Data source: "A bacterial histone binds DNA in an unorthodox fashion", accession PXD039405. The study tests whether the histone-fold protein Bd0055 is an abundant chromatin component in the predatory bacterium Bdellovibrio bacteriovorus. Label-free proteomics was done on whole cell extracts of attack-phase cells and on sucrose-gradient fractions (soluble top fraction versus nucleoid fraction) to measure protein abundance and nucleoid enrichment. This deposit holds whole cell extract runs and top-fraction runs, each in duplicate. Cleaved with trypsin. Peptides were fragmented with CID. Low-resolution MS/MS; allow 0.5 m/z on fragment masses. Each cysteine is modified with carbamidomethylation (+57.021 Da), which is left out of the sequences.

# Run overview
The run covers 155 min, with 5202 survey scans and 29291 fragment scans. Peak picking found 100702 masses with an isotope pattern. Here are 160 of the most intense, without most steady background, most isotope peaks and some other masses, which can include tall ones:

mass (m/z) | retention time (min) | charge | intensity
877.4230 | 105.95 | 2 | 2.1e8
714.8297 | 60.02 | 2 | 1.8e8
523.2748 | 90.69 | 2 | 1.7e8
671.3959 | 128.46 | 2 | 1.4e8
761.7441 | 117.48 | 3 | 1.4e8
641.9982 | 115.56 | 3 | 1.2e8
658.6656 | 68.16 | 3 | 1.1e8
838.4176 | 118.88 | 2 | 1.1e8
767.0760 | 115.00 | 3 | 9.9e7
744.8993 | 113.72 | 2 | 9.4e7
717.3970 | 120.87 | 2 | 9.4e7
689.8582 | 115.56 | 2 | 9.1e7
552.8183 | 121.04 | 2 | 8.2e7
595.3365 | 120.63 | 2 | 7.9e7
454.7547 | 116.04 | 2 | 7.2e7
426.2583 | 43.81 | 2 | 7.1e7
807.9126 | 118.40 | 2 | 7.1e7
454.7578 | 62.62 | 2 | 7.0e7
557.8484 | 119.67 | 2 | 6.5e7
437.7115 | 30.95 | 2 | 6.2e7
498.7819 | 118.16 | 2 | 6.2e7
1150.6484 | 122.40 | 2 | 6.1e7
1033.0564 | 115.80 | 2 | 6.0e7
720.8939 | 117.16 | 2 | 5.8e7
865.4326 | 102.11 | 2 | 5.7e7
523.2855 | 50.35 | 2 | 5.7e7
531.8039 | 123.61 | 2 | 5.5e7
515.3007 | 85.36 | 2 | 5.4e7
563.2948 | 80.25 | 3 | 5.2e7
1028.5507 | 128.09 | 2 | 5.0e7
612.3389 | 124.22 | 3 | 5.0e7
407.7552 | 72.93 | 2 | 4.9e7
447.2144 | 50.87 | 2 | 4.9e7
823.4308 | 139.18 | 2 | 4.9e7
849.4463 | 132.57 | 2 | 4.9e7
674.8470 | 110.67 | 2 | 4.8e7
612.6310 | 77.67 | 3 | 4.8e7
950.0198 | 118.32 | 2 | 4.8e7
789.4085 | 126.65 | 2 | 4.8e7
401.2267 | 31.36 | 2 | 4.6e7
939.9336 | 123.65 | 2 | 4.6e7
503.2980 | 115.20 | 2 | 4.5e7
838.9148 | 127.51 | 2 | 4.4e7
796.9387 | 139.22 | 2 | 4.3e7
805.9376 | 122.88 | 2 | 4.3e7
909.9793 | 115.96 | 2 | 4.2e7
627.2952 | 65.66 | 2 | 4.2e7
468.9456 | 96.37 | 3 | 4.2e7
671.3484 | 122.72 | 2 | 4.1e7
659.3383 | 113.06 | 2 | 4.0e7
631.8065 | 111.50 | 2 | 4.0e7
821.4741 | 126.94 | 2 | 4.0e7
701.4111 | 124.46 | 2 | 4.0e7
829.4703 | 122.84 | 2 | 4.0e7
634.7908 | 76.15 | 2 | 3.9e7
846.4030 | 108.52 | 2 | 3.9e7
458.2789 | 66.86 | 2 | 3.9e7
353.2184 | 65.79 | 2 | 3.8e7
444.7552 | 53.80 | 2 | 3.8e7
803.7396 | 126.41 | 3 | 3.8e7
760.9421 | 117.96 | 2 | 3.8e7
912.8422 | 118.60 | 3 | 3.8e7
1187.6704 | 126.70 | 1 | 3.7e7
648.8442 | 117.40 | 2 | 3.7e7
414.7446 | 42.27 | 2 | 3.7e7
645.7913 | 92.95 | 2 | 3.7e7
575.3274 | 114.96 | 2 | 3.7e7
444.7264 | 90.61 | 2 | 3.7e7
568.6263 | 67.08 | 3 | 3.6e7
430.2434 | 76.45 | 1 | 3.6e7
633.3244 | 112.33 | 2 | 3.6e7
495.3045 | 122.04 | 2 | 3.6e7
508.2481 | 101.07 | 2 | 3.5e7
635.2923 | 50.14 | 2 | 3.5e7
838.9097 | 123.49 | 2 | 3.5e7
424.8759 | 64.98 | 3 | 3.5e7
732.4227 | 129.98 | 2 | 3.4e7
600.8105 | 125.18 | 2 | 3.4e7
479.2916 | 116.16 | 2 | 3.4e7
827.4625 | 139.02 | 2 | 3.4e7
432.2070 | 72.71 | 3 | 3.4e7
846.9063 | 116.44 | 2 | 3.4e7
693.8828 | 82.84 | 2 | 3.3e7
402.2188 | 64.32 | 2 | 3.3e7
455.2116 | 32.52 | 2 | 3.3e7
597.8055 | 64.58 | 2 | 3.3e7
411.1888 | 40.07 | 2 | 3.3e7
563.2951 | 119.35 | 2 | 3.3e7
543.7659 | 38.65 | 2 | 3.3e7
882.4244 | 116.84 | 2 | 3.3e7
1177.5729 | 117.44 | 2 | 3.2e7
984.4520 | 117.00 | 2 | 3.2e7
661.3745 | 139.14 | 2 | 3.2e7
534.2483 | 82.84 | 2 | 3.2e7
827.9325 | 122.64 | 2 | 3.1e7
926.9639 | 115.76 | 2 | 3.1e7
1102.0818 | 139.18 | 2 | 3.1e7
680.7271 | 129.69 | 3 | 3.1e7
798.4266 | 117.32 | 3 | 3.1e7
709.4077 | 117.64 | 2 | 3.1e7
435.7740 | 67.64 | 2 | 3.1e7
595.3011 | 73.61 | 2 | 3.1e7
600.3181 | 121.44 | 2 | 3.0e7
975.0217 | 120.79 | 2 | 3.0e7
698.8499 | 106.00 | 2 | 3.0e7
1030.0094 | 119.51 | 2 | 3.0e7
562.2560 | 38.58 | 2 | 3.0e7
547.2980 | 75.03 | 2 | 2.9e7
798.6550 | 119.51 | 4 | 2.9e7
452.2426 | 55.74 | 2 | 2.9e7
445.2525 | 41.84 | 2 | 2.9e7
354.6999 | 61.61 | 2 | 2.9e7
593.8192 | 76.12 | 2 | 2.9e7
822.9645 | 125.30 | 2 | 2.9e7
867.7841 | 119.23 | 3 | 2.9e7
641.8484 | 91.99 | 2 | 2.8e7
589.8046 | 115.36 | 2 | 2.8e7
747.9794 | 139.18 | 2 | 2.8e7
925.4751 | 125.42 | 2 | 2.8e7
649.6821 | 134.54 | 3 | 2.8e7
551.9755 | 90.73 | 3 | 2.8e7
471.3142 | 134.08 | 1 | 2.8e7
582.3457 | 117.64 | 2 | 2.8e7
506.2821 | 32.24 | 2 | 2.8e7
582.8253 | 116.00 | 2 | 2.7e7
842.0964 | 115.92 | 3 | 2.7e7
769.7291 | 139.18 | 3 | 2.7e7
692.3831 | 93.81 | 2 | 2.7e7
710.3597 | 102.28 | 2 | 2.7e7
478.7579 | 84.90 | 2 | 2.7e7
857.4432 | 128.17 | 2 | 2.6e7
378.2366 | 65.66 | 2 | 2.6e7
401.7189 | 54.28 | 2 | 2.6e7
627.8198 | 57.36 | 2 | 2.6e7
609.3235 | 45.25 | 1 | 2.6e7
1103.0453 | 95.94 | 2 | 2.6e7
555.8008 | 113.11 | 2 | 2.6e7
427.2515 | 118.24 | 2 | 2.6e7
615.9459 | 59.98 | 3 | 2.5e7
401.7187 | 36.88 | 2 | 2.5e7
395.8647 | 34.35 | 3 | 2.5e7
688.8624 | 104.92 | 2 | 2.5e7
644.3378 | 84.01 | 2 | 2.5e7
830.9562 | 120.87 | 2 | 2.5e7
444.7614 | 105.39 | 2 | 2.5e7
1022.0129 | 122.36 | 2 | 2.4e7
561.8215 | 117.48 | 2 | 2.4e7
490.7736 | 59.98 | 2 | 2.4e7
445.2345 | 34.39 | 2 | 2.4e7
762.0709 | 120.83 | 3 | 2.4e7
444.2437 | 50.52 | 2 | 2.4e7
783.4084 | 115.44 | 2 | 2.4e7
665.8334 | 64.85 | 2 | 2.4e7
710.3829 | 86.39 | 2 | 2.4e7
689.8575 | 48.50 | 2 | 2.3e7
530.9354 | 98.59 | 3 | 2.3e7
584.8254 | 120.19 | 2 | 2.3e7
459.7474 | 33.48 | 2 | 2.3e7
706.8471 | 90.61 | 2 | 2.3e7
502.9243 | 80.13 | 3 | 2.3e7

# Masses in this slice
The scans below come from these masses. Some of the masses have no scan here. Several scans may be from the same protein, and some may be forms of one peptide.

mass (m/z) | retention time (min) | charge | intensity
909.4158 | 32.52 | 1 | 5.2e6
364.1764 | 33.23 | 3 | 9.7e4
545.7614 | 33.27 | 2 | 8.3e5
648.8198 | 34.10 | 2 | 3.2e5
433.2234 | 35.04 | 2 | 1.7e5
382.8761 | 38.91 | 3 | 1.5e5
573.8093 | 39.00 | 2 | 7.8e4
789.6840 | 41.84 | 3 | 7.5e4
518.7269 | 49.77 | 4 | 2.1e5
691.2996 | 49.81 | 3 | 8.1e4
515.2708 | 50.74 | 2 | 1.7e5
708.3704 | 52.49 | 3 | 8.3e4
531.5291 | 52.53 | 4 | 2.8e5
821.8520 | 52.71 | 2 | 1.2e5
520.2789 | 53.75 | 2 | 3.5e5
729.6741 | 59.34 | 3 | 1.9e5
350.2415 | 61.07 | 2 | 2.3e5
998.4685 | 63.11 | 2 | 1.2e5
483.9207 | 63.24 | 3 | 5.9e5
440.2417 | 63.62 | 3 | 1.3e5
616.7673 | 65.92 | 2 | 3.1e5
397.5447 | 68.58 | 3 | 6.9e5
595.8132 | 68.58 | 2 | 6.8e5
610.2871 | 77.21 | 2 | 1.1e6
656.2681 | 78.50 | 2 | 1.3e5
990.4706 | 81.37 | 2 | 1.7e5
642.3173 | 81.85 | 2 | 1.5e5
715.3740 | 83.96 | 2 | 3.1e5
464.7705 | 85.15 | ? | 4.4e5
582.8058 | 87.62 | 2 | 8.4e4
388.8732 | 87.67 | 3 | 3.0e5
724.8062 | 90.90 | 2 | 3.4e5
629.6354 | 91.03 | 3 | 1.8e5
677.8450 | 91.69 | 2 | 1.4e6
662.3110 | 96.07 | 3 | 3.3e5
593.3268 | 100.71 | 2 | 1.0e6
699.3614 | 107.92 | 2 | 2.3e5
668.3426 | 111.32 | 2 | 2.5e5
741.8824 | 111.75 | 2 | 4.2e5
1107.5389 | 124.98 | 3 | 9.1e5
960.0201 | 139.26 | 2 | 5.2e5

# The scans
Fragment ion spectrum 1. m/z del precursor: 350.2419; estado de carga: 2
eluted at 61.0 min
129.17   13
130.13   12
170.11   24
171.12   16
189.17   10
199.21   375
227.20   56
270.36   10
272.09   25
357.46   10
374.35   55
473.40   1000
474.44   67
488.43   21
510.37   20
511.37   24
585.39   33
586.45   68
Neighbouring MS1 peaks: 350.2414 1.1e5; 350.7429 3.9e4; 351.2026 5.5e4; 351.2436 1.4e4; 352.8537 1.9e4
Candidates:
  IIVGGLK (75%)
Source protein: ABC-type transporter, ATPase component (Bd3569, Q6MHH5), if the peptide is right
Assignments: 199.21 = a2, 227.20 = b2, 374.35 = y4, 473.40 = y5, 474.44 = y5+i, 586.45 = y6

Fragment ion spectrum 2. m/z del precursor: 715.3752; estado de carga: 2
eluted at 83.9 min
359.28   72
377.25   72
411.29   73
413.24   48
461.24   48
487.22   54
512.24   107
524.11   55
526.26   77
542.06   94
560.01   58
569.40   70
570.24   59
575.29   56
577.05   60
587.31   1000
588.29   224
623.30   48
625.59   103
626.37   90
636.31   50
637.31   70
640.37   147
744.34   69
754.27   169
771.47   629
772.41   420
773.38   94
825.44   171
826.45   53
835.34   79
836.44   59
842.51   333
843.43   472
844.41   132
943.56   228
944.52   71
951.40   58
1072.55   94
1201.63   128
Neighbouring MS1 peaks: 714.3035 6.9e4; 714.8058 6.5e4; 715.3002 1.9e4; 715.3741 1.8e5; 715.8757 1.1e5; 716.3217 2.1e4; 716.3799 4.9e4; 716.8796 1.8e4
Candidates:
  VEEETALAPIETK (99%)
Source protein: Outer membrane protein beta-barrel domain-containing protein (Bd1542, Q6MMT1)
Assignments: 359.28 = y3-H2O, 377.25 = y3, 487.22 = b4, 569.40 = y5-H2O, 587.31 = y5, 588.29 = b5, 640.37 = y6-H2O, 744.34 = a7, 771.47 = y7, 825.44 = b8-H2O or y8-NH3, 842.51 = y8, 843.43 = b8, 844.41 = b8+i, 943.56 = y9, 944.52 = y9+i, 1072.55 = y10, 1201.63 = y11

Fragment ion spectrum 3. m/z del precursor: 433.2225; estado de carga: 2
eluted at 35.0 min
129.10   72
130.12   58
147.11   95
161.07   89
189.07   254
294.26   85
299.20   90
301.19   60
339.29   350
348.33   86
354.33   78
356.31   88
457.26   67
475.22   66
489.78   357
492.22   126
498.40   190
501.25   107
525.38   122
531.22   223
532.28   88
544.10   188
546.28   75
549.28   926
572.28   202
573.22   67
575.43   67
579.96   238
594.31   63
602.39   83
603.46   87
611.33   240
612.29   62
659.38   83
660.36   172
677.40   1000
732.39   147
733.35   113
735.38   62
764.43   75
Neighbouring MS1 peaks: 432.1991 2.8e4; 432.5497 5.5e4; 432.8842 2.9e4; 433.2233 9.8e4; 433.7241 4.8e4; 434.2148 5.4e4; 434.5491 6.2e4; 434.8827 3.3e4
Candidates:
  TSQGTPFK (99%)
Source protein: Xanthine dehydrogenase, C-terminal subunit (xdhB, Q6MJY2)
Assignments: 129.10 = y1-H2O, 147.11 = y1, 161.07 = a2, 189.07 = b2, 294.26 = y2, 299.20 = b3-H2O, 339.29 = y6^2, 457.26 = b5-H2O, 492.22 = y4, 549.28 = y5, 572.28 = b6, 573.22 = b6+i, 659.38 = y6-H2O, 660.36 = y6-NH3, 677.40 = y6, 764.43 = y7

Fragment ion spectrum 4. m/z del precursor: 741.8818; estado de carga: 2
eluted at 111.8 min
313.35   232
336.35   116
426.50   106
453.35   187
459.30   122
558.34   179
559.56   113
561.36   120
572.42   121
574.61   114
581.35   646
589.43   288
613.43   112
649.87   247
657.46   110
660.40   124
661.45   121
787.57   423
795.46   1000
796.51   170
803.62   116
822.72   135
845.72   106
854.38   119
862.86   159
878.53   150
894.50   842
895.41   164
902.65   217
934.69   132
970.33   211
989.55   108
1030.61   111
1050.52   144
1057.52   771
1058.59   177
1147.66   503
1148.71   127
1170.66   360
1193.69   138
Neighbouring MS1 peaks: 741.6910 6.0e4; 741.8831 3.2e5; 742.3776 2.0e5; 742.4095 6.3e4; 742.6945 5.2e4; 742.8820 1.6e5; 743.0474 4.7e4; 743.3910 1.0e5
Candidates:
  ALQIYVVDQYDR (99%)
Source protein: Putative hydrolase (Bd0407, Q6MQQ3)
Assignments: 313.35 = b3, 426.50 = b4, 453.35 = y3, 561.36 = a5, 572.42 = b5-NH3, 581.35 = y4, 589.43 = b5, 649.87 = y10^2, 787.57 = b7, 795.46 = y6, 796.51 = y6+i, 894.50 = y7, 895.41 = y7+i, 902.65 = b8, 1030.61 = b9, 1057.52 = y8, 1058.59 = y8+i, 1170.66 = y9, 1193.69 = b10

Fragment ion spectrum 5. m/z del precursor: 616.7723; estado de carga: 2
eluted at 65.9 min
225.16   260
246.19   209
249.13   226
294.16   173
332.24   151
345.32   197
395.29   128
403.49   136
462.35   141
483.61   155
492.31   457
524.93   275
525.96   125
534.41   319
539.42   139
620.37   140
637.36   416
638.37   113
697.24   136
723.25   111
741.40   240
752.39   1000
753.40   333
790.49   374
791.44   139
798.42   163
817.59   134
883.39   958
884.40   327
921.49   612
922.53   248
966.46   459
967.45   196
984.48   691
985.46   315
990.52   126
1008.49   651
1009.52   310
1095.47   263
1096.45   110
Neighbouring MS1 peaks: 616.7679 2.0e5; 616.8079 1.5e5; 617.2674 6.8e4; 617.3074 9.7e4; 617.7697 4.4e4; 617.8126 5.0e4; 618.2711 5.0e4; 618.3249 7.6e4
Candidates:
  M[+15.9949]TTMDEYVAR (90%)
Source protein: Chaperone protein HtpG (htpG, P61184)
Assignments: 246.19 = y2, 249.13 = b2, 332.24 = b3-H2O, 345.32 = y3, 620.37 = y5-NH3, 637.36 = y5, 638.37 = y5+i, 697.24 = a6, 752.39 = y6, 753.40 = y6+i, 883.39 = y7, 884.40 = y7+i, 984.48 = y8, 985.46 = y8+i

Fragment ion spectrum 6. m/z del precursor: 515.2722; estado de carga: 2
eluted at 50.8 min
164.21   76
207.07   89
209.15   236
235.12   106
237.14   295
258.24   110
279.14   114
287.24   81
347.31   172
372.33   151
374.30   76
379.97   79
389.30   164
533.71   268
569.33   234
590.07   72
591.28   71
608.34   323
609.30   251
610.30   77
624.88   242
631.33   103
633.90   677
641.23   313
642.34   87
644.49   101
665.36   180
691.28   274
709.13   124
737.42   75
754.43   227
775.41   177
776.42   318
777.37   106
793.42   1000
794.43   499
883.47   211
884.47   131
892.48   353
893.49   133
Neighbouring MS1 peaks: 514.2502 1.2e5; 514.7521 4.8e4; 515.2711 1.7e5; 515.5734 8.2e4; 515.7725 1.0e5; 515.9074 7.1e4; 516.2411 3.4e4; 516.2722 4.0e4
Candidates:
  HVQFEIEK (99%)
Source protein: Xanthine dehydrogenase, C-terminal subunit (xdhB, Q6MJY2)
Assignments: 209.15 = a2, 237.14 = b2, 258.24 = y2-H2O, 347.31 = b3-H2O, 389.30 = y3, 641.23 = b5, 642.34 = b5+i, 665.36 = y5, 737.42 = b6-NH3, 754.43 = b6, 775.41 = y6-H2O, 776.42 = y6-NH3, 777.37 = y6-NH3+i, 793.42 = y6, 794.43 = y6+i, 883.47 = b7, 884.47 = b7+i, 892.48 = y7, 893.49 = y7+i

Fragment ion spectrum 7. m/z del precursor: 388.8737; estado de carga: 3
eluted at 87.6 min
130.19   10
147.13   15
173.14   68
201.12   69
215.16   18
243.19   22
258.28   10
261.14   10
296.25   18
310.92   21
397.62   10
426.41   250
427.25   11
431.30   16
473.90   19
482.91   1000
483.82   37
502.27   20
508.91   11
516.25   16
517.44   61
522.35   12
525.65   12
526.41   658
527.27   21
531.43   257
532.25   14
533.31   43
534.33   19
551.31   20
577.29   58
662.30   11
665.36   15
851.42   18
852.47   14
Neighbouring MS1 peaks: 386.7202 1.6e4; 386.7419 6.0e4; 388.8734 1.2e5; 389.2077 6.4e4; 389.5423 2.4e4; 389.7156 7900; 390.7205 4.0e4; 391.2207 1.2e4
Candidates:
  LSLGEYAHFK (99%)
Source protein: Xanthine dehydrogenase, C-terminal subunit (xdhB, Q6MJY2)
Assignments: 173.14 = a2, 201.12 = b2, 426.41 = y7^2, 482.91 = y8^2, 517.44 = y9-H2O^2, 526.41 = y9^2, 665.36 = y5, 851.42 = y7

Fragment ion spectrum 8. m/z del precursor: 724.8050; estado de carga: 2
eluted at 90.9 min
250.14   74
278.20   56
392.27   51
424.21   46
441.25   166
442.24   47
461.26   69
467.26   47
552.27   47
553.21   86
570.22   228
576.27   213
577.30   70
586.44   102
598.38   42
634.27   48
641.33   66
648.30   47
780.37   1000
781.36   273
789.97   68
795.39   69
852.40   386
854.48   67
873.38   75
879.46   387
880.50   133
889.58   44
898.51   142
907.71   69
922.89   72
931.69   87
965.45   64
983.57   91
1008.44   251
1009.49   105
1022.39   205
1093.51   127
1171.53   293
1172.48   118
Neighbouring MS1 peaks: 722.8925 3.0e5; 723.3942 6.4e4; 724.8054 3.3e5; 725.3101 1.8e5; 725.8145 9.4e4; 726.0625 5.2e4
Candidates:
  NYYEVGFDNDGR (99%)
Source protein: Xanthine dehydrogenase, C-terminal subunit (xdhB, Q6MJY2)
Assignments: 250.14 = a2, 278.20 = b2, 424.21 = b3-NH3, 441.25 = b3, 442.24 = b3+i, 461.26 = y4, 552.27 = b4-H2O, 553.21 = b4-NH3, 570.22 = b4, 576.27 = y5, 577.30 = y5+i, 586.44 = y10^2, 641.33 = a5, 780.37 = y7, 781.36 = y7+i, 873.38 = b7, 879.46 = y8, 880.50 = y8+i, 1008.44 = y9, 1009.49 = y9+i, 1171.53 = y10, 1172.48 = y10+i

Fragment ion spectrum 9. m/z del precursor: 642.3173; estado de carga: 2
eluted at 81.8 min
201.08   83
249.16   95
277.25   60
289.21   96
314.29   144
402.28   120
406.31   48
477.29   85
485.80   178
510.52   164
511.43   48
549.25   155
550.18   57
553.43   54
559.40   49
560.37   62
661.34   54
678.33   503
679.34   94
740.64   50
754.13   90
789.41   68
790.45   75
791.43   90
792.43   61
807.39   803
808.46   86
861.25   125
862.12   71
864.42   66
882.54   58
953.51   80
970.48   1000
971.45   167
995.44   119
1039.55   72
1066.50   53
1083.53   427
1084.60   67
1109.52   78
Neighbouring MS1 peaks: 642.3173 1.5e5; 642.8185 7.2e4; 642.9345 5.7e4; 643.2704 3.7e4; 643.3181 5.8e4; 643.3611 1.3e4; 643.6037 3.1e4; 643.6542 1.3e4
Candidates:
  SIIYEEM[+15.9949]LNR (99%)
Source protein: Putative hydrolase (Bd0407, Q6MQQ3)
Assignments: 201.08 = b2, 289.21 = y2, 314.29 = b3, 402.28 = y3, 477.29 = b4, 485.80 = y7^2, 549.25 = y4, 550.18 = y4+i, 661.34 = y5-NH3, 678.33 = y5, 679.34 = y5+i, 789.41 = y6-H2O, 790.45 = y6-NH3, 807.39 = y6, 808.46 = y6+i, 864.42 = b7-H2O, 882.54 = b7, 953.51 = y7-NH3, 970.48 = y7, 971.45 = y7+i, 995.44 = b8, 1066.50 = y8-NH3, 1083.53 = y8, 1084.60 = y8+i, 1109.52 = b9

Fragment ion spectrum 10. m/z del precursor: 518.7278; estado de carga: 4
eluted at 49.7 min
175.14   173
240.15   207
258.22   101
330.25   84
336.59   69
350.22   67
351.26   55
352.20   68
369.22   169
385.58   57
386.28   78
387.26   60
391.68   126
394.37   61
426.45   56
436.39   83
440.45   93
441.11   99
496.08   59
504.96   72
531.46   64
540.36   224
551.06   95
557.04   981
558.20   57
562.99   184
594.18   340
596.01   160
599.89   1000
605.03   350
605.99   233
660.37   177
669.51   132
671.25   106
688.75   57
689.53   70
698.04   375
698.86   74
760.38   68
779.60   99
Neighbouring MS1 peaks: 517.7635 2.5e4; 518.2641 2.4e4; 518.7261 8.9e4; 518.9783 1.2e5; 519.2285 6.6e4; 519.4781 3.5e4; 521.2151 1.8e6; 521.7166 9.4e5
Candidates:
  EQEQYGEEAHTVMNHNR (99%)
Source protein: Putative hydrolase (Bd0407, Q6MQQ3)
Assignments: 175.14 = y1, 240.15 = b2-H2O, 258.22 = b2, 369.22 = b3-H2O, 426.45 = y3, 436.39 = y7^2, 504.96 = y8^2, 531.46 = y9-H2O^2, 540.36 = y4 or y9^2, 562.99 = y14^3, 596.01 = y10-H2O^2, 605.03 = y10^2, 660.37 = b5-H2O or y11-H2O^2, 669.51 = y11^2, 671.25 = y5, 698.04 = y12^2, 779.60 = y13^2

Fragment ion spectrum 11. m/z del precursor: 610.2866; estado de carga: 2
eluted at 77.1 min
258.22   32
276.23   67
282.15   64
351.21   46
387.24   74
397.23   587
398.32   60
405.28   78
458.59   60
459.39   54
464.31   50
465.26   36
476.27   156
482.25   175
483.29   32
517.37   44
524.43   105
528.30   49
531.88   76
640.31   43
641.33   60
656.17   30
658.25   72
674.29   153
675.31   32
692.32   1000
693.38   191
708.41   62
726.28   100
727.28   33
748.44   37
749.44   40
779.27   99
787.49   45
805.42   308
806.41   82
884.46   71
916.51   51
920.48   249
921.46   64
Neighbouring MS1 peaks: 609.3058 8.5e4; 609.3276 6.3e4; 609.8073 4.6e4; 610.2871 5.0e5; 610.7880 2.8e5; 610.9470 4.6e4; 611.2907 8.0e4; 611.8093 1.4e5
Candidates:
  EGLDLDTAEEK (99%)
Source protein: Chaperone protein HtpG (htpG, P61184)
Assignments: 258.22 = y2-H2O, 276.23 = y2, 282.15 = b3-H2O, 397.23 = b4-H2O, 398.32 = b4-H2O+i, 405.28 = y3, 476.27 = y4, 517.37 = y9^2, 528.30 = b5, 674.29 = y6-H2O, 692.32 = y6, 693.38 = y6+i, 726.28 = b7-H2O, 727.28 = b7-H2O+i, 805.42 = y7, 806.41 = y7+i, 916.51 = a9, 920.48 = y8, 921.46 = y8+i

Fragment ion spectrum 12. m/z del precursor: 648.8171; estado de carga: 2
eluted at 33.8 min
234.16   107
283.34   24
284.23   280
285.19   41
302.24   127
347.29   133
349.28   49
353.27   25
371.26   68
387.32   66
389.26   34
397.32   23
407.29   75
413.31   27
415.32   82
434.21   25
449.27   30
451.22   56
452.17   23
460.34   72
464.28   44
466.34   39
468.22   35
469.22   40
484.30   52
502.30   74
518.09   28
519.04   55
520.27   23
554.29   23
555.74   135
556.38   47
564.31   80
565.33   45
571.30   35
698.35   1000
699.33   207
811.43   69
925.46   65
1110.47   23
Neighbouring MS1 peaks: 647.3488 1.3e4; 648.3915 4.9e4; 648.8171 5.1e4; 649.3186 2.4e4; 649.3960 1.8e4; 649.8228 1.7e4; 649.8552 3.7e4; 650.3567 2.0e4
Candidates:
  SVGQNIPHDSSR (99%)
Source protein: Xanthine dehydrogenase, C-terminal subunit (xdhB, Q6MJY2)
Assignments: 349.28 = y3, 464.28 = y4, 468.22 = b5-H2O, 469.22 = b5-NH3, 555.74 = y10^2, 571.30 = a6, 698.35 = y6, 699.33 = y6+i, 811.43 = y7, 925.46 = y8, 1110.47 = y10

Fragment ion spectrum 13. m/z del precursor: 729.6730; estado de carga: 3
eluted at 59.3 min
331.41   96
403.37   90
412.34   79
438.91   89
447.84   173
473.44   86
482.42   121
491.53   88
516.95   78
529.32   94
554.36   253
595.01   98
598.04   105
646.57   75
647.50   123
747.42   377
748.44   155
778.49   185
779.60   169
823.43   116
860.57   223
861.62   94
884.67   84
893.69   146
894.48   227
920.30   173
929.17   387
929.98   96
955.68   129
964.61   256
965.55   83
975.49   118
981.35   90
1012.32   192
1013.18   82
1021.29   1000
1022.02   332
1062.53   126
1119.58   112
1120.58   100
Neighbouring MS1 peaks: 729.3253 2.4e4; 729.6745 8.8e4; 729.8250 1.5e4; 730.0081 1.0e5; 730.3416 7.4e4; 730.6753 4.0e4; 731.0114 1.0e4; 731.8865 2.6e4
Candidates:
  NHNTSPTAASSGSDINCAAALK (99%)
Source protein: Xanthine dehydrogenase, C-terminal subunit (xdhB, Q6MJY2)
Assignments: 331.41 = y3, 412.34 = b8^2, 447.84 = b9^2, 473.44 = y5, 491.53 = b10^2, 554.36 = b5 or b12-H2O^2, 595.01 = y12-H2O^2, 598.04 = b13-H2O^2, 647.50 = y13^2, 747.42 = y7, 748.44 = y7+i, 823.43 = b8, 860.57 = y8, 861.62 = y8+i, 893.69 = b18^2, 894.48 = b9, 929.17 = b19^2, 955.68 = b20-H2O^2, 964.61 = b20^2, 975.49 = y9, 981.35 = b10, 1021.29 = b21^2, 1062.53 = y10, 1119.58 = y11, 1120.58 = y11+i

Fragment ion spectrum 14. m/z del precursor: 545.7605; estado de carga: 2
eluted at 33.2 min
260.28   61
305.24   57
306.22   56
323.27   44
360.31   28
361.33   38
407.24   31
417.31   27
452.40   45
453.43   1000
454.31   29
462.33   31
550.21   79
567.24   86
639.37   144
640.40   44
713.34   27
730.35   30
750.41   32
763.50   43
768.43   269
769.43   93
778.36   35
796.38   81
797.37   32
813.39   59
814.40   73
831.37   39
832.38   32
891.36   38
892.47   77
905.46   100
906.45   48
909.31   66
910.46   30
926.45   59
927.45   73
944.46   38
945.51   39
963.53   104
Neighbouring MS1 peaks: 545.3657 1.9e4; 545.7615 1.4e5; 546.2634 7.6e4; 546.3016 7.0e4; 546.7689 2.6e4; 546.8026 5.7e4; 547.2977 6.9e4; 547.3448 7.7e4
Candidates:
  ANHEDYTIK (99%)
Source protein: Putative hydrolase (Bd0407, Q6MQQ3)
Assignments: 260.28 = y2, 305.24 = b3-H2O, 323.27 = b3, 361.33 = y3, 453.43 = y7^2, 550.21 = b5-NH3, 567.24 = b5, 639.37 = y5, 640.40 = y5+i, 713.34 = b6-NH3, 730.35 = b6, 750.41 = y6-H2O, 768.43 = y6, 769.43 = y6+i, 813.39 = b7-H2O, 814.40 = b7-NH3, 831.37 = b7, 905.46 = y7, 906.45 = y7+i, 926.45 = b8-H2O, 927.45 = b8-NH3, 944.46 = b8

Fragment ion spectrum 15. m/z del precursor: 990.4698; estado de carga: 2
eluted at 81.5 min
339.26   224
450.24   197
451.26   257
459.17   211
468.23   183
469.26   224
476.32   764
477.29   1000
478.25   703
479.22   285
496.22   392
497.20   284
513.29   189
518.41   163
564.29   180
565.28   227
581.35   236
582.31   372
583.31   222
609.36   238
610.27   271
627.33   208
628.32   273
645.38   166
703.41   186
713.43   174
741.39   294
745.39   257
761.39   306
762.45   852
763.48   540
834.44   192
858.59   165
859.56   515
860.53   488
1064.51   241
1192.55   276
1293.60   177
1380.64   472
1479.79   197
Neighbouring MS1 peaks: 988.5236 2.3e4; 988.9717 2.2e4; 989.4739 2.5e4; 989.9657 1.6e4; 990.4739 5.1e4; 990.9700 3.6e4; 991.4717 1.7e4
Candidates:
  DGTVQVSTGATEMGQGVNTK (90%)
Source protein: Xanthine dehydrogenase, C-terminal subunit (xdhB, Q6MJY2)
Assignments: 518.41 = y5, 582.31 = b6-H2O, 628.32 = y6-H2O, 703.41 = y7, 834.44 = y8, 1064.51 = y10, 1192.55 = y12, 1293.60 = y13, 1380.64 = y14, 1479.79 = y15

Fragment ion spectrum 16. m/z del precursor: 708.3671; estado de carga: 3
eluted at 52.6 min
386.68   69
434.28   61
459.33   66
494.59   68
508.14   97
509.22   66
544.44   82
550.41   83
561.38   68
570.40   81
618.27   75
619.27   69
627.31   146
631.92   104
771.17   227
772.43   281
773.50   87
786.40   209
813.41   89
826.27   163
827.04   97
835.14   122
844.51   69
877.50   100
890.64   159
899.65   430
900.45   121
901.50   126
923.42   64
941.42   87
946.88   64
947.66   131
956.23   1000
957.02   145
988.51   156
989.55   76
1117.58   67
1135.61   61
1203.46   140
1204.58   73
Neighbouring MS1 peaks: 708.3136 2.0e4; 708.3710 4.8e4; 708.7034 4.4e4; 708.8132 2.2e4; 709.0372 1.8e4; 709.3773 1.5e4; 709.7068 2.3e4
Candidates:
  VLIEQHNTAESESPEAIKK (99%)
Source protein: Putative hydrolase (Bd0407, Q6MQQ3)
Assignments: 386.68 = y7^2, 459.33 = y4, 550.41 = y10-H2O^2, 570.40 = y5-H2O, 771.17 = y14^2, 772.43 = y7, 773.50 = y7+i, 835.14 = y15^2, 890.64 = y16-H2O^2, 899.65 = y16^2, 901.50 = y8, 946.88 = y17-H2O^2, 956.23 = y17^2, 988.51 = y9, 989.55 = y9+i, 1135.61 = b10

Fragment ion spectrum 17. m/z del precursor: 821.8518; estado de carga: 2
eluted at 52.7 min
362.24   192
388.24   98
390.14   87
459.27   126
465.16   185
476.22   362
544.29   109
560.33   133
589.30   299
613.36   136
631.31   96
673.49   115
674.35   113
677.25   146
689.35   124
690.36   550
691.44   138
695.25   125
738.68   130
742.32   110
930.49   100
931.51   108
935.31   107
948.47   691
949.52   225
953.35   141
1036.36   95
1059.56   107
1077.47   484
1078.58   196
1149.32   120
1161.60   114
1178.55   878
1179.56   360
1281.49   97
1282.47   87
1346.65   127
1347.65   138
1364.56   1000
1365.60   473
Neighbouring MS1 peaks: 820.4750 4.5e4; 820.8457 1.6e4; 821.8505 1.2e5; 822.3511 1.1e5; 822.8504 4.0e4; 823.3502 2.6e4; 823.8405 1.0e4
Candidates:
  MM[+15.9949]GETEEETLNSQK (75%)
  M[+15.9949]MGETEEETLNSQK (20%)
Source protein: Chaperone protein HtpG (htpG, P61184)
Assignments (best match): 362.24 = y3, 459.27 = y4-NH3, 465.16 = b4, 476.22 = y4, 589.30 = y5, 677.25 = b6-H2O, 690.36 = y6, 691.44 = y6+i, 695.25 = b6, 930.49 = y8-H2O, 931.51 = y8-NH3, 935.31 = b8-H2O, 948.47 = y8, 949.52 = y8+i, 953.35 = b8, 1036.36 = b9-H2O, 1059.56 = y9-H2O, 1077.47 = y9, 1078.58 = y9+i, 1161.60 = y10-NH3, 1178.55 = y10, 1179.56 = y10+i, 1281.49 = b11, 1282.47 = b11+i, 1346.65 = y12-H2O, 1347.65 = y12-NH3, 1364.56 = y12, 1365.60 = y12+i

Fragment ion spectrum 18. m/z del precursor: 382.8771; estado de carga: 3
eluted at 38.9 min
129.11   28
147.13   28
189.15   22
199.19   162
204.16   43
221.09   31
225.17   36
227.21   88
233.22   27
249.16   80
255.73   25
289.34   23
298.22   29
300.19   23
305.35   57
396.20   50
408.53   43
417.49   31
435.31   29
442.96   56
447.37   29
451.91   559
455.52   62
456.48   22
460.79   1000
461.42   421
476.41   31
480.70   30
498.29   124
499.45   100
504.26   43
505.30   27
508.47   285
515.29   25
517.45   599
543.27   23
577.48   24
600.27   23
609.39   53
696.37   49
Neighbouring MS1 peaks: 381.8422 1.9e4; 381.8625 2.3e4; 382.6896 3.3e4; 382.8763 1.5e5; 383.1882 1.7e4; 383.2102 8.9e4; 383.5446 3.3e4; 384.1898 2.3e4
Candidates:
  LLSHSPTTYK (99%)
Source protein: Xanthine dehydrogenase, C-terminal subunit (xdhB, Q6MJY2)
Assignments: 129.11 = y1-H2O, 147.13 = y1, 199.19 = a2, 227.21 = b2, 305.35 = y5^2, 417.49 = y7^2, 451.91 = y8-H2O^2, 460.79 = y8^2, 508.47 = y9-H2O^2, 517.45 = y9^2, 609.39 = y5, 696.37 = y6

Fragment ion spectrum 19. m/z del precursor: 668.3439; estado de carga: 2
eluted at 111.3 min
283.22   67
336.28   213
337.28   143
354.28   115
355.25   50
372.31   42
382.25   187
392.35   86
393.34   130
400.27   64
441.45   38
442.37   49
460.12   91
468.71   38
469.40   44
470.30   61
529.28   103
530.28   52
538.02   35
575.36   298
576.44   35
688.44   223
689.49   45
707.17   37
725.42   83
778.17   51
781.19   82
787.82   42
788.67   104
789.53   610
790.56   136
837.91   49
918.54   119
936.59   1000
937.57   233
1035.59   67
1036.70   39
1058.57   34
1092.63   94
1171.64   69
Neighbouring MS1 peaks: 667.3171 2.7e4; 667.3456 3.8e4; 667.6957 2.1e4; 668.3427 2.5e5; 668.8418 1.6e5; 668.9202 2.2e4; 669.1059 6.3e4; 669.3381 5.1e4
Candidates:
  ENGVFTIDEAIK (99%)
Source protein: Xanthine dehydrogenase, C-terminal subunit (xdhB, Q6MJY2)
Assignments: 283.22 = b3-H2O, 372.31 = a4, 382.25 = b4-H2O, 400.27 = b4, 442.37 = y4-H2O, 468.71 = y8^2, 529.28 = b5-H2O, 538.02 = y10-H2O^2, 575.36 = y5, 576.44 = y5+i, 688.44 = y6, 689.49 = y6+i, 789.53 = y7, 790.56 = y7+i, 918.54 = y8-H2O, 936.59 = y8, 937.57 = y8+i, 1035.59 = y9, 1036.70 = y9+i, 1058.57 = b10-H2O, 1092.63 = y10, 1171.64 = b11-H2O

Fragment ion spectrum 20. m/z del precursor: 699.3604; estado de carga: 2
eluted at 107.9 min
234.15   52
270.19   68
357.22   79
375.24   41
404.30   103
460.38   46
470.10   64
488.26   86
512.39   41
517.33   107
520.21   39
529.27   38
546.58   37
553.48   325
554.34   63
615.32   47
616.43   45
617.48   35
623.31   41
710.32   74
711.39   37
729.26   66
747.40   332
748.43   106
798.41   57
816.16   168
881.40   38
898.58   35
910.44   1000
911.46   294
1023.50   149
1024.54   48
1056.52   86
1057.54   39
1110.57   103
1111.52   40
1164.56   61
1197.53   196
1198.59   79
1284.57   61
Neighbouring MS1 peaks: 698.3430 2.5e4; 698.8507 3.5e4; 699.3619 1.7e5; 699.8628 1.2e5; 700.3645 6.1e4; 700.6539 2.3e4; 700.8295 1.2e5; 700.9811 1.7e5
Candidates:
  ISSSLYDDIGISK (99%)
Source protein: Two-component system sensor histidine kinase/response regulator, hybrid ('one-component system') (afsQ, Q6MHL4)
Assignments: 234.15 = y2, 270.19 = b3-H2O, 357.22 = b4-H2O, 375.24 = b4, 404.30 = y4, 460.38 = a5, 488.26 = b5, 512.39 = y9^2, 517.33 = y5, 615.32 = y6-NH3, 623.31 = a6, 747.40 = y7, 748.43 = y7+i, 881.40 = b8, 910.44 = y8, 911.46 = y8+i, 1023.50 = y9, 1024.54 = y9+i, 1110.57 = y10, 1111.52 = y10+i, 1164.56 = b11, 1197.53 = y11, 1198.59 = y11+i, 1284.57 = y12

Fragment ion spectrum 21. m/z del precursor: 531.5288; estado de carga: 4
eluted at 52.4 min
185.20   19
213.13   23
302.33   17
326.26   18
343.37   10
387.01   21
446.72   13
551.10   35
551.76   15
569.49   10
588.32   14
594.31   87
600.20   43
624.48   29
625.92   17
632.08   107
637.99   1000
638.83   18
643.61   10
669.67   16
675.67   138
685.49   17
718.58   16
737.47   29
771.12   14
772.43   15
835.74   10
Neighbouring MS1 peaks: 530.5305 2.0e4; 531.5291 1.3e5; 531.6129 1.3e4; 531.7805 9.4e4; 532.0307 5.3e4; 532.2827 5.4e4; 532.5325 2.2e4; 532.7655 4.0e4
Candidates:
  VLIEQHNTAESESPEAIKK (90%)
Source protein: Putative hydrolase (Bd0407, Q6MQQ3)
Assignments: 213.13 = b2, 387.01 = y7^2, 600.20 = y16^3, 632.08 = y17-NH3^3 or y17-H2O^3, 637.99 = y17^3, 675.67 = y18^3

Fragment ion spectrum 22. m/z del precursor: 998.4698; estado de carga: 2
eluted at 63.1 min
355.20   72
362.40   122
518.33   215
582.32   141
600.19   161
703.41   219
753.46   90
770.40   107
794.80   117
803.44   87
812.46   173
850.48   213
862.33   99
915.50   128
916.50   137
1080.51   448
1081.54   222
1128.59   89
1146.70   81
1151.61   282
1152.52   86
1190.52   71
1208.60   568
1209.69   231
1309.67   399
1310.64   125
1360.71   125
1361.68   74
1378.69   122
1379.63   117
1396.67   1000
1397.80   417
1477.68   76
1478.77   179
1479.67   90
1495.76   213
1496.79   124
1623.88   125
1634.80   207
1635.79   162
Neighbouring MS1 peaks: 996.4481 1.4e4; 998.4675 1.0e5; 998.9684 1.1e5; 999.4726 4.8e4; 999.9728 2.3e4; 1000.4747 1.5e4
Against scan 15, the neutral mass is about 16.00 Da heavier. Shared peaks include that scan's y5 and y7. Moved by the same mass: that scan's y8 to 850.48, y10 to 1080.51, y12 to 1208.60, y13 to 1309.67, y14 to 1396.67.
Candidates:
  DGTVQVSTGATEM[+15.9949]GQGVNTK (99%)
Source protein: Xanthine dehydrogenase, C-terminal subunit (xdhB, Q6MJY2)
Assignments: 355.20 = b4-H2O, 362.40 = y3, 518.33 = y5, 582.32 = b6-H2O, 703.41 = y7, 770.40 = b8-H2O, 803.44 = y16-H2O^2, 812.46 = y16^2, 850.48 = y8, 916.50 = b10, 1080.51 = y10, 1081.54 = y10+i, 1128.59 = b12-H2O, 1146.70 = b12, 1151.61 = y11, 1152.52 = y11+i, 1190.52 = y12-H2O, 1208.60 = y12, 1209.69 = y12+i, 1309.67 = y13, 1310.64 = y13+i, 1378.69 = y14-H2O, 1396.67 = y14, 1397.80 = y14+i, 1477.68 = y15-H2O, 1478.77 = b15 or y15-NH3, 1495.76 = y15, 1496.79 = y15+i, 1623.88 = y16, 1634.80 = b17, 1635.79 = b17+i

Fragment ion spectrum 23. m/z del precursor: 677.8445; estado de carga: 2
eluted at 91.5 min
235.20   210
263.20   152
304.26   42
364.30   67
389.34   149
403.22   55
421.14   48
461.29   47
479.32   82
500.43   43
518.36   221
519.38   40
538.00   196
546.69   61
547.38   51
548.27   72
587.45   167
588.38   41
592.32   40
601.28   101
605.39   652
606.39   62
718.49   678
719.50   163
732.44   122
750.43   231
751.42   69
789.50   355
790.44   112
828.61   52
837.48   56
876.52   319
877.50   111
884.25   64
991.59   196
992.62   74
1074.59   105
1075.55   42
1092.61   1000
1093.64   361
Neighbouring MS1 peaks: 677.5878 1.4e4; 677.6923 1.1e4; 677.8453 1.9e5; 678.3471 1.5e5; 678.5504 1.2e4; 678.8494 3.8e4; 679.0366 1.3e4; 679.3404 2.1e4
Candidates:
  YVTDSAISETLR (99%)
Source protein: Putative hydrolase (Bd0407, Q6MQQ3)
Assignments: 235.20 = a2, 263.20 = b2, 364.30 = b3, 389.34 = y3, 461.29 = b4-H2O, 479.32 = b4, 500.43 = y4-H2O, 518.36 = y4, 519.38 = y4+i, 538.00 = y10-H2O^2, 548.27 = b5-H2O, 587.45 = y5-H2O or y11-H2O^2, 605.39 = y5, 606.39 = y5+i, 718.49 = y6, 719.50 = y6+i, 732.44 = b7-H2O, 750.43 = b7, 751.42 = b7+i, 789.50 = y7, 790.44 = y7+i, 837.48 = b8, 876.52 = y8, 877.50 = y8+i, 991.59 = y9, 992.62 = y9+i, 1074.59 = y10-H2O, 1092.61 = y10, 1093.64 = y10+i

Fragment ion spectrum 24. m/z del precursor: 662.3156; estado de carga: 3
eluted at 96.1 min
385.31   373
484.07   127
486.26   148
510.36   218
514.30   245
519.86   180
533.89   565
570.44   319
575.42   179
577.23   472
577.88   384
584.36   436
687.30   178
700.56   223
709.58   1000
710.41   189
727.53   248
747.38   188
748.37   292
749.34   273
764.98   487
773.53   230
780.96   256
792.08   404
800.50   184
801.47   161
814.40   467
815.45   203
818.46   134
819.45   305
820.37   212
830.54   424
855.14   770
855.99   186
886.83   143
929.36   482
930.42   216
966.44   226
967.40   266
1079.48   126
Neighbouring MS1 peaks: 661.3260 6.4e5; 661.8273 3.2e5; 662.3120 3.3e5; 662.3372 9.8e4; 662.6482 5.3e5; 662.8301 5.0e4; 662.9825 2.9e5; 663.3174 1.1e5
Candidates:
  EFYQHLTHDWNEPLR (99%)
Source protein: Chaperone protein HtpG (htpG, P61184)
Assignments: 385.31 = y3, 514.30 = y4, 519.86 = b8-H2O^2, 533.89 = y8^2, 570.44 = y13^3, 575.42 = y9-H2O^2, 584.36 = y9^2, 687.30 = b5-H2O, 700.56 = y11-H2O^2, 709.58 = y11^2, 727.53 = b11-H2O^2, 773.53 = y12^2, 792.08 = b12-H2O^2, 814.40 = y6, 815.45 = y6+i, 818.46 = b6, 855.14 = y13^2, 929.36 = y7, 930.42 = y7+i

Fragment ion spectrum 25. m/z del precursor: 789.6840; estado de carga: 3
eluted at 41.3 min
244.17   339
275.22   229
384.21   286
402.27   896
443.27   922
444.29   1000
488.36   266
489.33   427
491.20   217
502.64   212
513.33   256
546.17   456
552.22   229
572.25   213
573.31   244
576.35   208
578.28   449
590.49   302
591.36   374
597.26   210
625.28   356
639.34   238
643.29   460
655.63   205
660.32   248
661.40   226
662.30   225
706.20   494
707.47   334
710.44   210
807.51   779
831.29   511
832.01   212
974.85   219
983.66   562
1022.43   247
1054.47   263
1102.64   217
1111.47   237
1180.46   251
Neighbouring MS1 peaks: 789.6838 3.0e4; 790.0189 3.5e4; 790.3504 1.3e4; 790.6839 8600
Candidates: no confident match

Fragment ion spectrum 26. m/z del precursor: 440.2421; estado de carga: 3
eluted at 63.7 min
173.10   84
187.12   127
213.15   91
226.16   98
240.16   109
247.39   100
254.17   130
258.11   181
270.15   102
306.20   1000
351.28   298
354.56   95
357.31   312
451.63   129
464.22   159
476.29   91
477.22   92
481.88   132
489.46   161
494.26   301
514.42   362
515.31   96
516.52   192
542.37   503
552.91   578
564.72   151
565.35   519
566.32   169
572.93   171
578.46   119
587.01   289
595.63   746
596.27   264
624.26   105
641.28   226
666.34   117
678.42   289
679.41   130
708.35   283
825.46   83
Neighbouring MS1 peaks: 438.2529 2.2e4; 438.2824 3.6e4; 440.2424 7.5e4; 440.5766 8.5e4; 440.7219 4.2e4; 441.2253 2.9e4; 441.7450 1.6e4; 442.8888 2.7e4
Candidates:
  KYSDFIAHPIK (99%)
Source protein: Chaperone protein HtpG (htpG, P61184)
Assignments: 351.28 = a3, 357.31 = y3, 476.29 = y4-H2O or b4-H2O, 477.22 = b4-NH3 or y4-NH3, 481.88 = b8^2, 494.26 = y4 or b4, 514.42 = y9^2, 565.35 = y5, 566.32 = y5+i, 587.01 = b10^2 or y10-H2O^2, 595.63 = y10^2, 641.28 = b5, 678.42 = y6, 679.41 = y6+i, 825.46 = y7 or b7

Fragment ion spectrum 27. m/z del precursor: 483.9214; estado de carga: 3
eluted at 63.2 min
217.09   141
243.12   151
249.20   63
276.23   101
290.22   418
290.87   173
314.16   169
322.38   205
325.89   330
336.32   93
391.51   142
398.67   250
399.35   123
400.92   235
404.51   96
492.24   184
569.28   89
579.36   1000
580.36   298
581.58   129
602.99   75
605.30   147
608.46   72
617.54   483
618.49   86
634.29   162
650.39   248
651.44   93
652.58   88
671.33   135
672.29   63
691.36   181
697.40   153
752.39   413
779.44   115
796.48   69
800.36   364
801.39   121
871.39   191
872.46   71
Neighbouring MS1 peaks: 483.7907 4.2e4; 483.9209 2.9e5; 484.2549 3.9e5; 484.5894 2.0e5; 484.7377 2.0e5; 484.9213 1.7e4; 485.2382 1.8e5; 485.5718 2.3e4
Candidates:
  DTAHFVEAPVHVK (99%)
Source protein: Two-component system sensor histidine kinase/response regulator, hybrid ('one-component system') (afsQ, Q6MHL4)
Assignments: 217.09 = b2, 290.22 = y5^2, 325.89 = y6^2, 336.32 = b6^2, 400.92 = b7^2, 579.36 = y5, 580.36 = y5+i, 602.99 = b11^2, 608.46 = y11-H2O^2, 617.54 = y11^2, 650.39 = y6, 651.44 = y6+i, 671.33 = b6, 672.29 = b6+i, 779.44 = y7, 800.36 = b7, 801.39 = b7+i, 871.39 = b8, 872.46 = b8+i

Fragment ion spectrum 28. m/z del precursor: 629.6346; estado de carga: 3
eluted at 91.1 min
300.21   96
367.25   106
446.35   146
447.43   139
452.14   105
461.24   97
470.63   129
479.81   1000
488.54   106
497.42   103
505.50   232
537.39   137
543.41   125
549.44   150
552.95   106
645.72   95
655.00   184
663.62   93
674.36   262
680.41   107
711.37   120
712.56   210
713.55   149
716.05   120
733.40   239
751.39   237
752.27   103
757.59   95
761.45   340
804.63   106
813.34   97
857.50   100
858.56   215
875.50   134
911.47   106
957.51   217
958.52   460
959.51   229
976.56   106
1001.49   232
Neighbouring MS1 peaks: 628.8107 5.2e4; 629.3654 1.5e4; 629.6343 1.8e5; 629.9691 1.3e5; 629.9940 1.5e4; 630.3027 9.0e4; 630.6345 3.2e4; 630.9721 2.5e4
Candidates:
  DNHLVTACTNSIDALDK (99%)
Source protein: Two-component system sensor histidine kinase/response regulator, hybrid ('one-component system') (afsQ, Q6MHL4)
Assignments: 367.25 = b3, 446.35 = y4, 479.81 = y9-H2O^2, 655.00 = y12^2 or b12-H2O^2, 674.36 = y6, 680.41 = b6, 712.56 = b13-H2O^2, 733.40 = b7-H2O, 751.39 = b7, 752.27 = b7+i, 761.45 = y7, 804.63 = b15-H2O^2, 813.34 = b15^2, 857.50 = y8-H2O, 875.50 = y8, 911.47 = b8, 958.52 = y9-H2O, 959.51 = y9-H2O+i, 976.56 = y9

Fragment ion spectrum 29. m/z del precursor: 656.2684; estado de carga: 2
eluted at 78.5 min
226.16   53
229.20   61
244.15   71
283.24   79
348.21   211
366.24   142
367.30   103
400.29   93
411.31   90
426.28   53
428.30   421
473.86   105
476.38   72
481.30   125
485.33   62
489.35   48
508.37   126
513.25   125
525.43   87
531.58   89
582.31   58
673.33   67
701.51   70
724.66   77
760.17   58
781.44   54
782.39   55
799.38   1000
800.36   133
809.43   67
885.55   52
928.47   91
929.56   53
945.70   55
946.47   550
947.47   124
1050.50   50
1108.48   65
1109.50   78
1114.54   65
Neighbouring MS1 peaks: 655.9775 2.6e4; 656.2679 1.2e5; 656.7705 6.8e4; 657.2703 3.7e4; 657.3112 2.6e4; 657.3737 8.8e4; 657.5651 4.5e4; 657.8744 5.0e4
Candidates:
  DSYFCGTNYGK (99%)
Source protein: Putative hydrolase (Bd0407, Q6MQQ3)
Assignments: 348.21 = b3-H2O, 366.24 = b3, 367.30 = y3, 400.29 = y7^2, 473.86 = y8^2, 481.30 = y4, 485.33 = a4, 513.25 = b4, 582.31 = y5, 673.33 = b5, 781.44 = y7-H2O, 782.39 = y7-NH3, 799.38 = y7, 800.36 = y7+i, 928.47 = y8-H2O, 929.56 = y8-H2O+i, 946.47 = y8, 947.47 = y8+i, 1108.48 = b9, 1109.50 = y9

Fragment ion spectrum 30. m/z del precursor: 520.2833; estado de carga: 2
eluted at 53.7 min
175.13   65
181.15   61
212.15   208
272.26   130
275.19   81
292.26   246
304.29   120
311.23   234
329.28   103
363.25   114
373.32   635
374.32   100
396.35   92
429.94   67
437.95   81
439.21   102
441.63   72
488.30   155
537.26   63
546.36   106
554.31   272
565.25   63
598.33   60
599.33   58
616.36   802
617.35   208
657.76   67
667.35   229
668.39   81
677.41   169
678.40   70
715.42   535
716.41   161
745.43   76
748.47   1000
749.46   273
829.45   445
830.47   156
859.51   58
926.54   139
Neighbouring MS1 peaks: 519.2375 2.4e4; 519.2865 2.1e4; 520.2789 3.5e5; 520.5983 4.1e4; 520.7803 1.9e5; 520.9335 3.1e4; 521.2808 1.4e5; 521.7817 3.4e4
Candidates:
  IPNVQDTPR (90%)
Source protein: Xanthine dehydrogenase, C-terminal subunit (xdhB, Q6MJY2)
Assignments: 175.13 = y1, 272.26 = y2, 373.32 = y3, 374.32 = y3+i, 396.35 = a4, 488.30 = y4, 598.33 = y5-H2O, 616.36 = y5, 617.35 = y5+i, 667.35 = b6, 668.39 = b6+i, 715.42 = y6, 716.41 = y6+i, 829.45 = y7, 830.47 = y7+i, 926.54 = y8

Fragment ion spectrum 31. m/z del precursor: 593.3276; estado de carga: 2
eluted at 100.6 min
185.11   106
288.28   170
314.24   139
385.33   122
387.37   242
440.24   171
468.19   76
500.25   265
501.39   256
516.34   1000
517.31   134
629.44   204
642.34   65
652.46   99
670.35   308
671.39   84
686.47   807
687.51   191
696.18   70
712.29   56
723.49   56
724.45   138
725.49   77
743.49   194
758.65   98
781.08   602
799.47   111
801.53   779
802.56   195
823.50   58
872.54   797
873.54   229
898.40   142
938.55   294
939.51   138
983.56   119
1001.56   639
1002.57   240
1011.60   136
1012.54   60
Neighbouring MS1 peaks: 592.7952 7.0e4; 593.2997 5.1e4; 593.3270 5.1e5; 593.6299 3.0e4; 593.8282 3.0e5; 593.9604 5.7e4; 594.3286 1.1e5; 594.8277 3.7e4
Candidates:
  ALEADGIEVIR (99%)
Source protein: Putative hydrolase (Bd0407, Q6MQQ3)
Assignments: 185.11 = b2, 288.28 = y2, 314.24 = b3, 385.33 = b4, 387.37 = y3, 500.25 = b5, 516.34 = y4, 517.31 = y4+i, 629.44 = y5, 642.34 = a7, 652.46 = b7-H2O, 670.35 = b7, 671.39 = b7+i, 686.47 = y6, 687.51 = y6+i, 799.47 = b8, 801.53 = y7, 802.56 = y7+i, 872.54 = y8, 873.54 = y8+i, 898.40 = b9, 983.56 = y9-H2O or a10, 1001.56 = y9, 1002.57 = y9+i, 1011.60 = b10, 1012.54 = b10+i

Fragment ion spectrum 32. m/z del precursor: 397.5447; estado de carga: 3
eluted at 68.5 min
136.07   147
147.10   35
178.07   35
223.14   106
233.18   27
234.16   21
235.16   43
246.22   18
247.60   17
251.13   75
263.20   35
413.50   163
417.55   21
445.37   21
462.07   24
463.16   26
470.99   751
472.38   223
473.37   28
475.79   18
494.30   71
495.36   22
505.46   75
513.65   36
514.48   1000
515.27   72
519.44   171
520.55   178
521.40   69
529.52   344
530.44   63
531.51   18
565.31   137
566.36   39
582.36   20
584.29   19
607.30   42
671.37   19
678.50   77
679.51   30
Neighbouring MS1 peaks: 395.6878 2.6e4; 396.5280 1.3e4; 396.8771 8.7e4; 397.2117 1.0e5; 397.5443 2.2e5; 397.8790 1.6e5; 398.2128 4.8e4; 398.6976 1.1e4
Relative to scan 26, the neutral mass is about 128.09 Da lighter. Recurring here: scan 26's y5, y6 and y9^2.
Candidates:
  YSDFIAHPIK (99%)
Source protein: Chaperone protein HtpG (htpG, P61184)
Assignments: 136.07 = imm Y, 147.10 = y1, 223.14 = a2, 233.18 = b2-H2O, 251.13 = b2, 413.50 = y7^2, 470.99 = y8^2, 494.30 = y4, 495.36 = y4+i, 514.48 = y9^2, 565.31 = y5, 566.36 = y5+i, 678.50 = y6, 679.51 = y6+i

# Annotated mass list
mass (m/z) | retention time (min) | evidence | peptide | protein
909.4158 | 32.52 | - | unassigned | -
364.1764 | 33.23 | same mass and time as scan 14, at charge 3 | ANHEDYTIK | Putative hydrolase (Q6MQQ3)
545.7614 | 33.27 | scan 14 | ANHEDYTIK | Putative hydrolase (Q6MQQ3)
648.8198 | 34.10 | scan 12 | SVGQNIPHDSSR | xdhB
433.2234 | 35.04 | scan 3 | TSQGTPFK | xdhB
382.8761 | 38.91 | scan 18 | LLSHSPTTYK | xdhB
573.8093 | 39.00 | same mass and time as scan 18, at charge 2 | LLSHSPTTYK | xdhB
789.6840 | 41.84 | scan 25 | unassigned | -
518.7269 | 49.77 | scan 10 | EQEQYGEEAHTVMNHNR | Putative hydrolase (Q6MQQ3)
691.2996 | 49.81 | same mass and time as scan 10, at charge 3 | EQEQYGEEAHTVMNHNR | Putative hydrolase (Q6MQQ3)
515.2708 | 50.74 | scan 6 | HVQFEIEK | xdhB
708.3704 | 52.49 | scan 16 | VLIEQHNTAESESPEAIKK | Putative hydrolase (Q6MQQ3)
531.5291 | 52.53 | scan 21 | VLIEQHNTAESESPEAIKK | Putative hydrolase (Q6MQQ3)
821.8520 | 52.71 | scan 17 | MM[+15.9949]GETEEETLNSQK (site uncertain) | htpG
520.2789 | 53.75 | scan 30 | IPNVQDTPR | xdhB
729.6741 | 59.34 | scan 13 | NHNTSPTAASSGSDINCAAALK | xdhB
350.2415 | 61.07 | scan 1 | IIVGGLK (uncertain) | ABC-type transporter, ATPase component (Q6MHH5), if the peptide is right
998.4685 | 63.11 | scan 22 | DGTVQVSTGATEM[+15.9949]GQGVNTK | xdhB
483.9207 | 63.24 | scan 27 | DTAHFVEAPVHVK | afsQ
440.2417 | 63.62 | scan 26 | KYSDFIAHPIK | htpG
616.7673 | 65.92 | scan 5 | M[+15.9949]TTMDEYVAR | htpG
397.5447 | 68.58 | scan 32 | YSDFIAHPIK | htpG
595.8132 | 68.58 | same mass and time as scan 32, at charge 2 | YSDFIAHPIK | htpG
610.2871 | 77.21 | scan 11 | EGLDLDTAEEK | htpG
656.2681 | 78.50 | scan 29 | DSYFCGTNYGK | Putative hydrolase (Q6MQQ3)
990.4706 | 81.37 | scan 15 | DGTVQVSTGATEMGQGVNTK | xdhB
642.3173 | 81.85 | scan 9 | SIIYEEM[+15.9949]LNR | Putative hydrolase (Q6MQQ3)
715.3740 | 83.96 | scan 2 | VEEETALAPIETK | Outer membrane protein beta-barrel domain-containing protein (Q6MMT1)
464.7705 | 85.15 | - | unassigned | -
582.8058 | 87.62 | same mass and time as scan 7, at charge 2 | LSLGEYAHFK | xdhB
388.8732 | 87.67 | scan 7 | LSLGEYAHFK | xdhB
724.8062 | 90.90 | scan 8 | NYYEVGFDNDGR | xdhB
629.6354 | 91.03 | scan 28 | DNHLVTACTNSIDALDK | afsQ
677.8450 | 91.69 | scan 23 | YVTDSAISETLR | Putative hydrolase (Q6MQQ3)
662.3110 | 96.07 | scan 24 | EFYQHLTHDWNEPLR | htpG
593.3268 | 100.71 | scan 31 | ALEADGIEVIR | Putative hydrolase (Q6MQQ3)
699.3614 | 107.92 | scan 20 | ISSSLYDDIGISK | afsQ
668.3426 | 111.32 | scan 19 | ENGVFTIDEAIK | xdhB
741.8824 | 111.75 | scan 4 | ALQIYVVDQYDR | Putative hydrolase (Q6MQQ3)
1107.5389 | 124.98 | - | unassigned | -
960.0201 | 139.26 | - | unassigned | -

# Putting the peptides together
- Scans 3, 6, 7, 8, 12, 13, 15, 18, 19, 22 and 30: 10 peptides of Xanthine dehydrogenase, C-terminal subunit (xdhB, Q6MJY2). These scans cover residues 2-13, 114-133, 273-284, 457-476, 502-523, 594-603, 613-620 and 688-706 of its 775 residues.
- Scans 4, 9, 10, 14, 16, 21, 23, 29 and 31: 8 peptides of Putative hydrolase (Bd0407, Q6MQQ3). These scans cover residues 121-137, 139-159, 215-225, 276-285, 334-363 and 382-393 of its 438 residues.
- Scans 5, 11, 17, 24, 26 and 32: 6 peptides of Chaperone protein HtpG (htpG, P61184). These scans cover residues 201-225, 242-256, 404-413 and 477-487 of its 625 residues.
- Scans 20, 27 and 28: 3 peptides of Two-component system sensor histidine kinase/response regulator, hybrid ('one-component system') (afsQ, Q6MHL4). These scans cover residues 24-40, 126-138 and 171-183 of its 229 residues.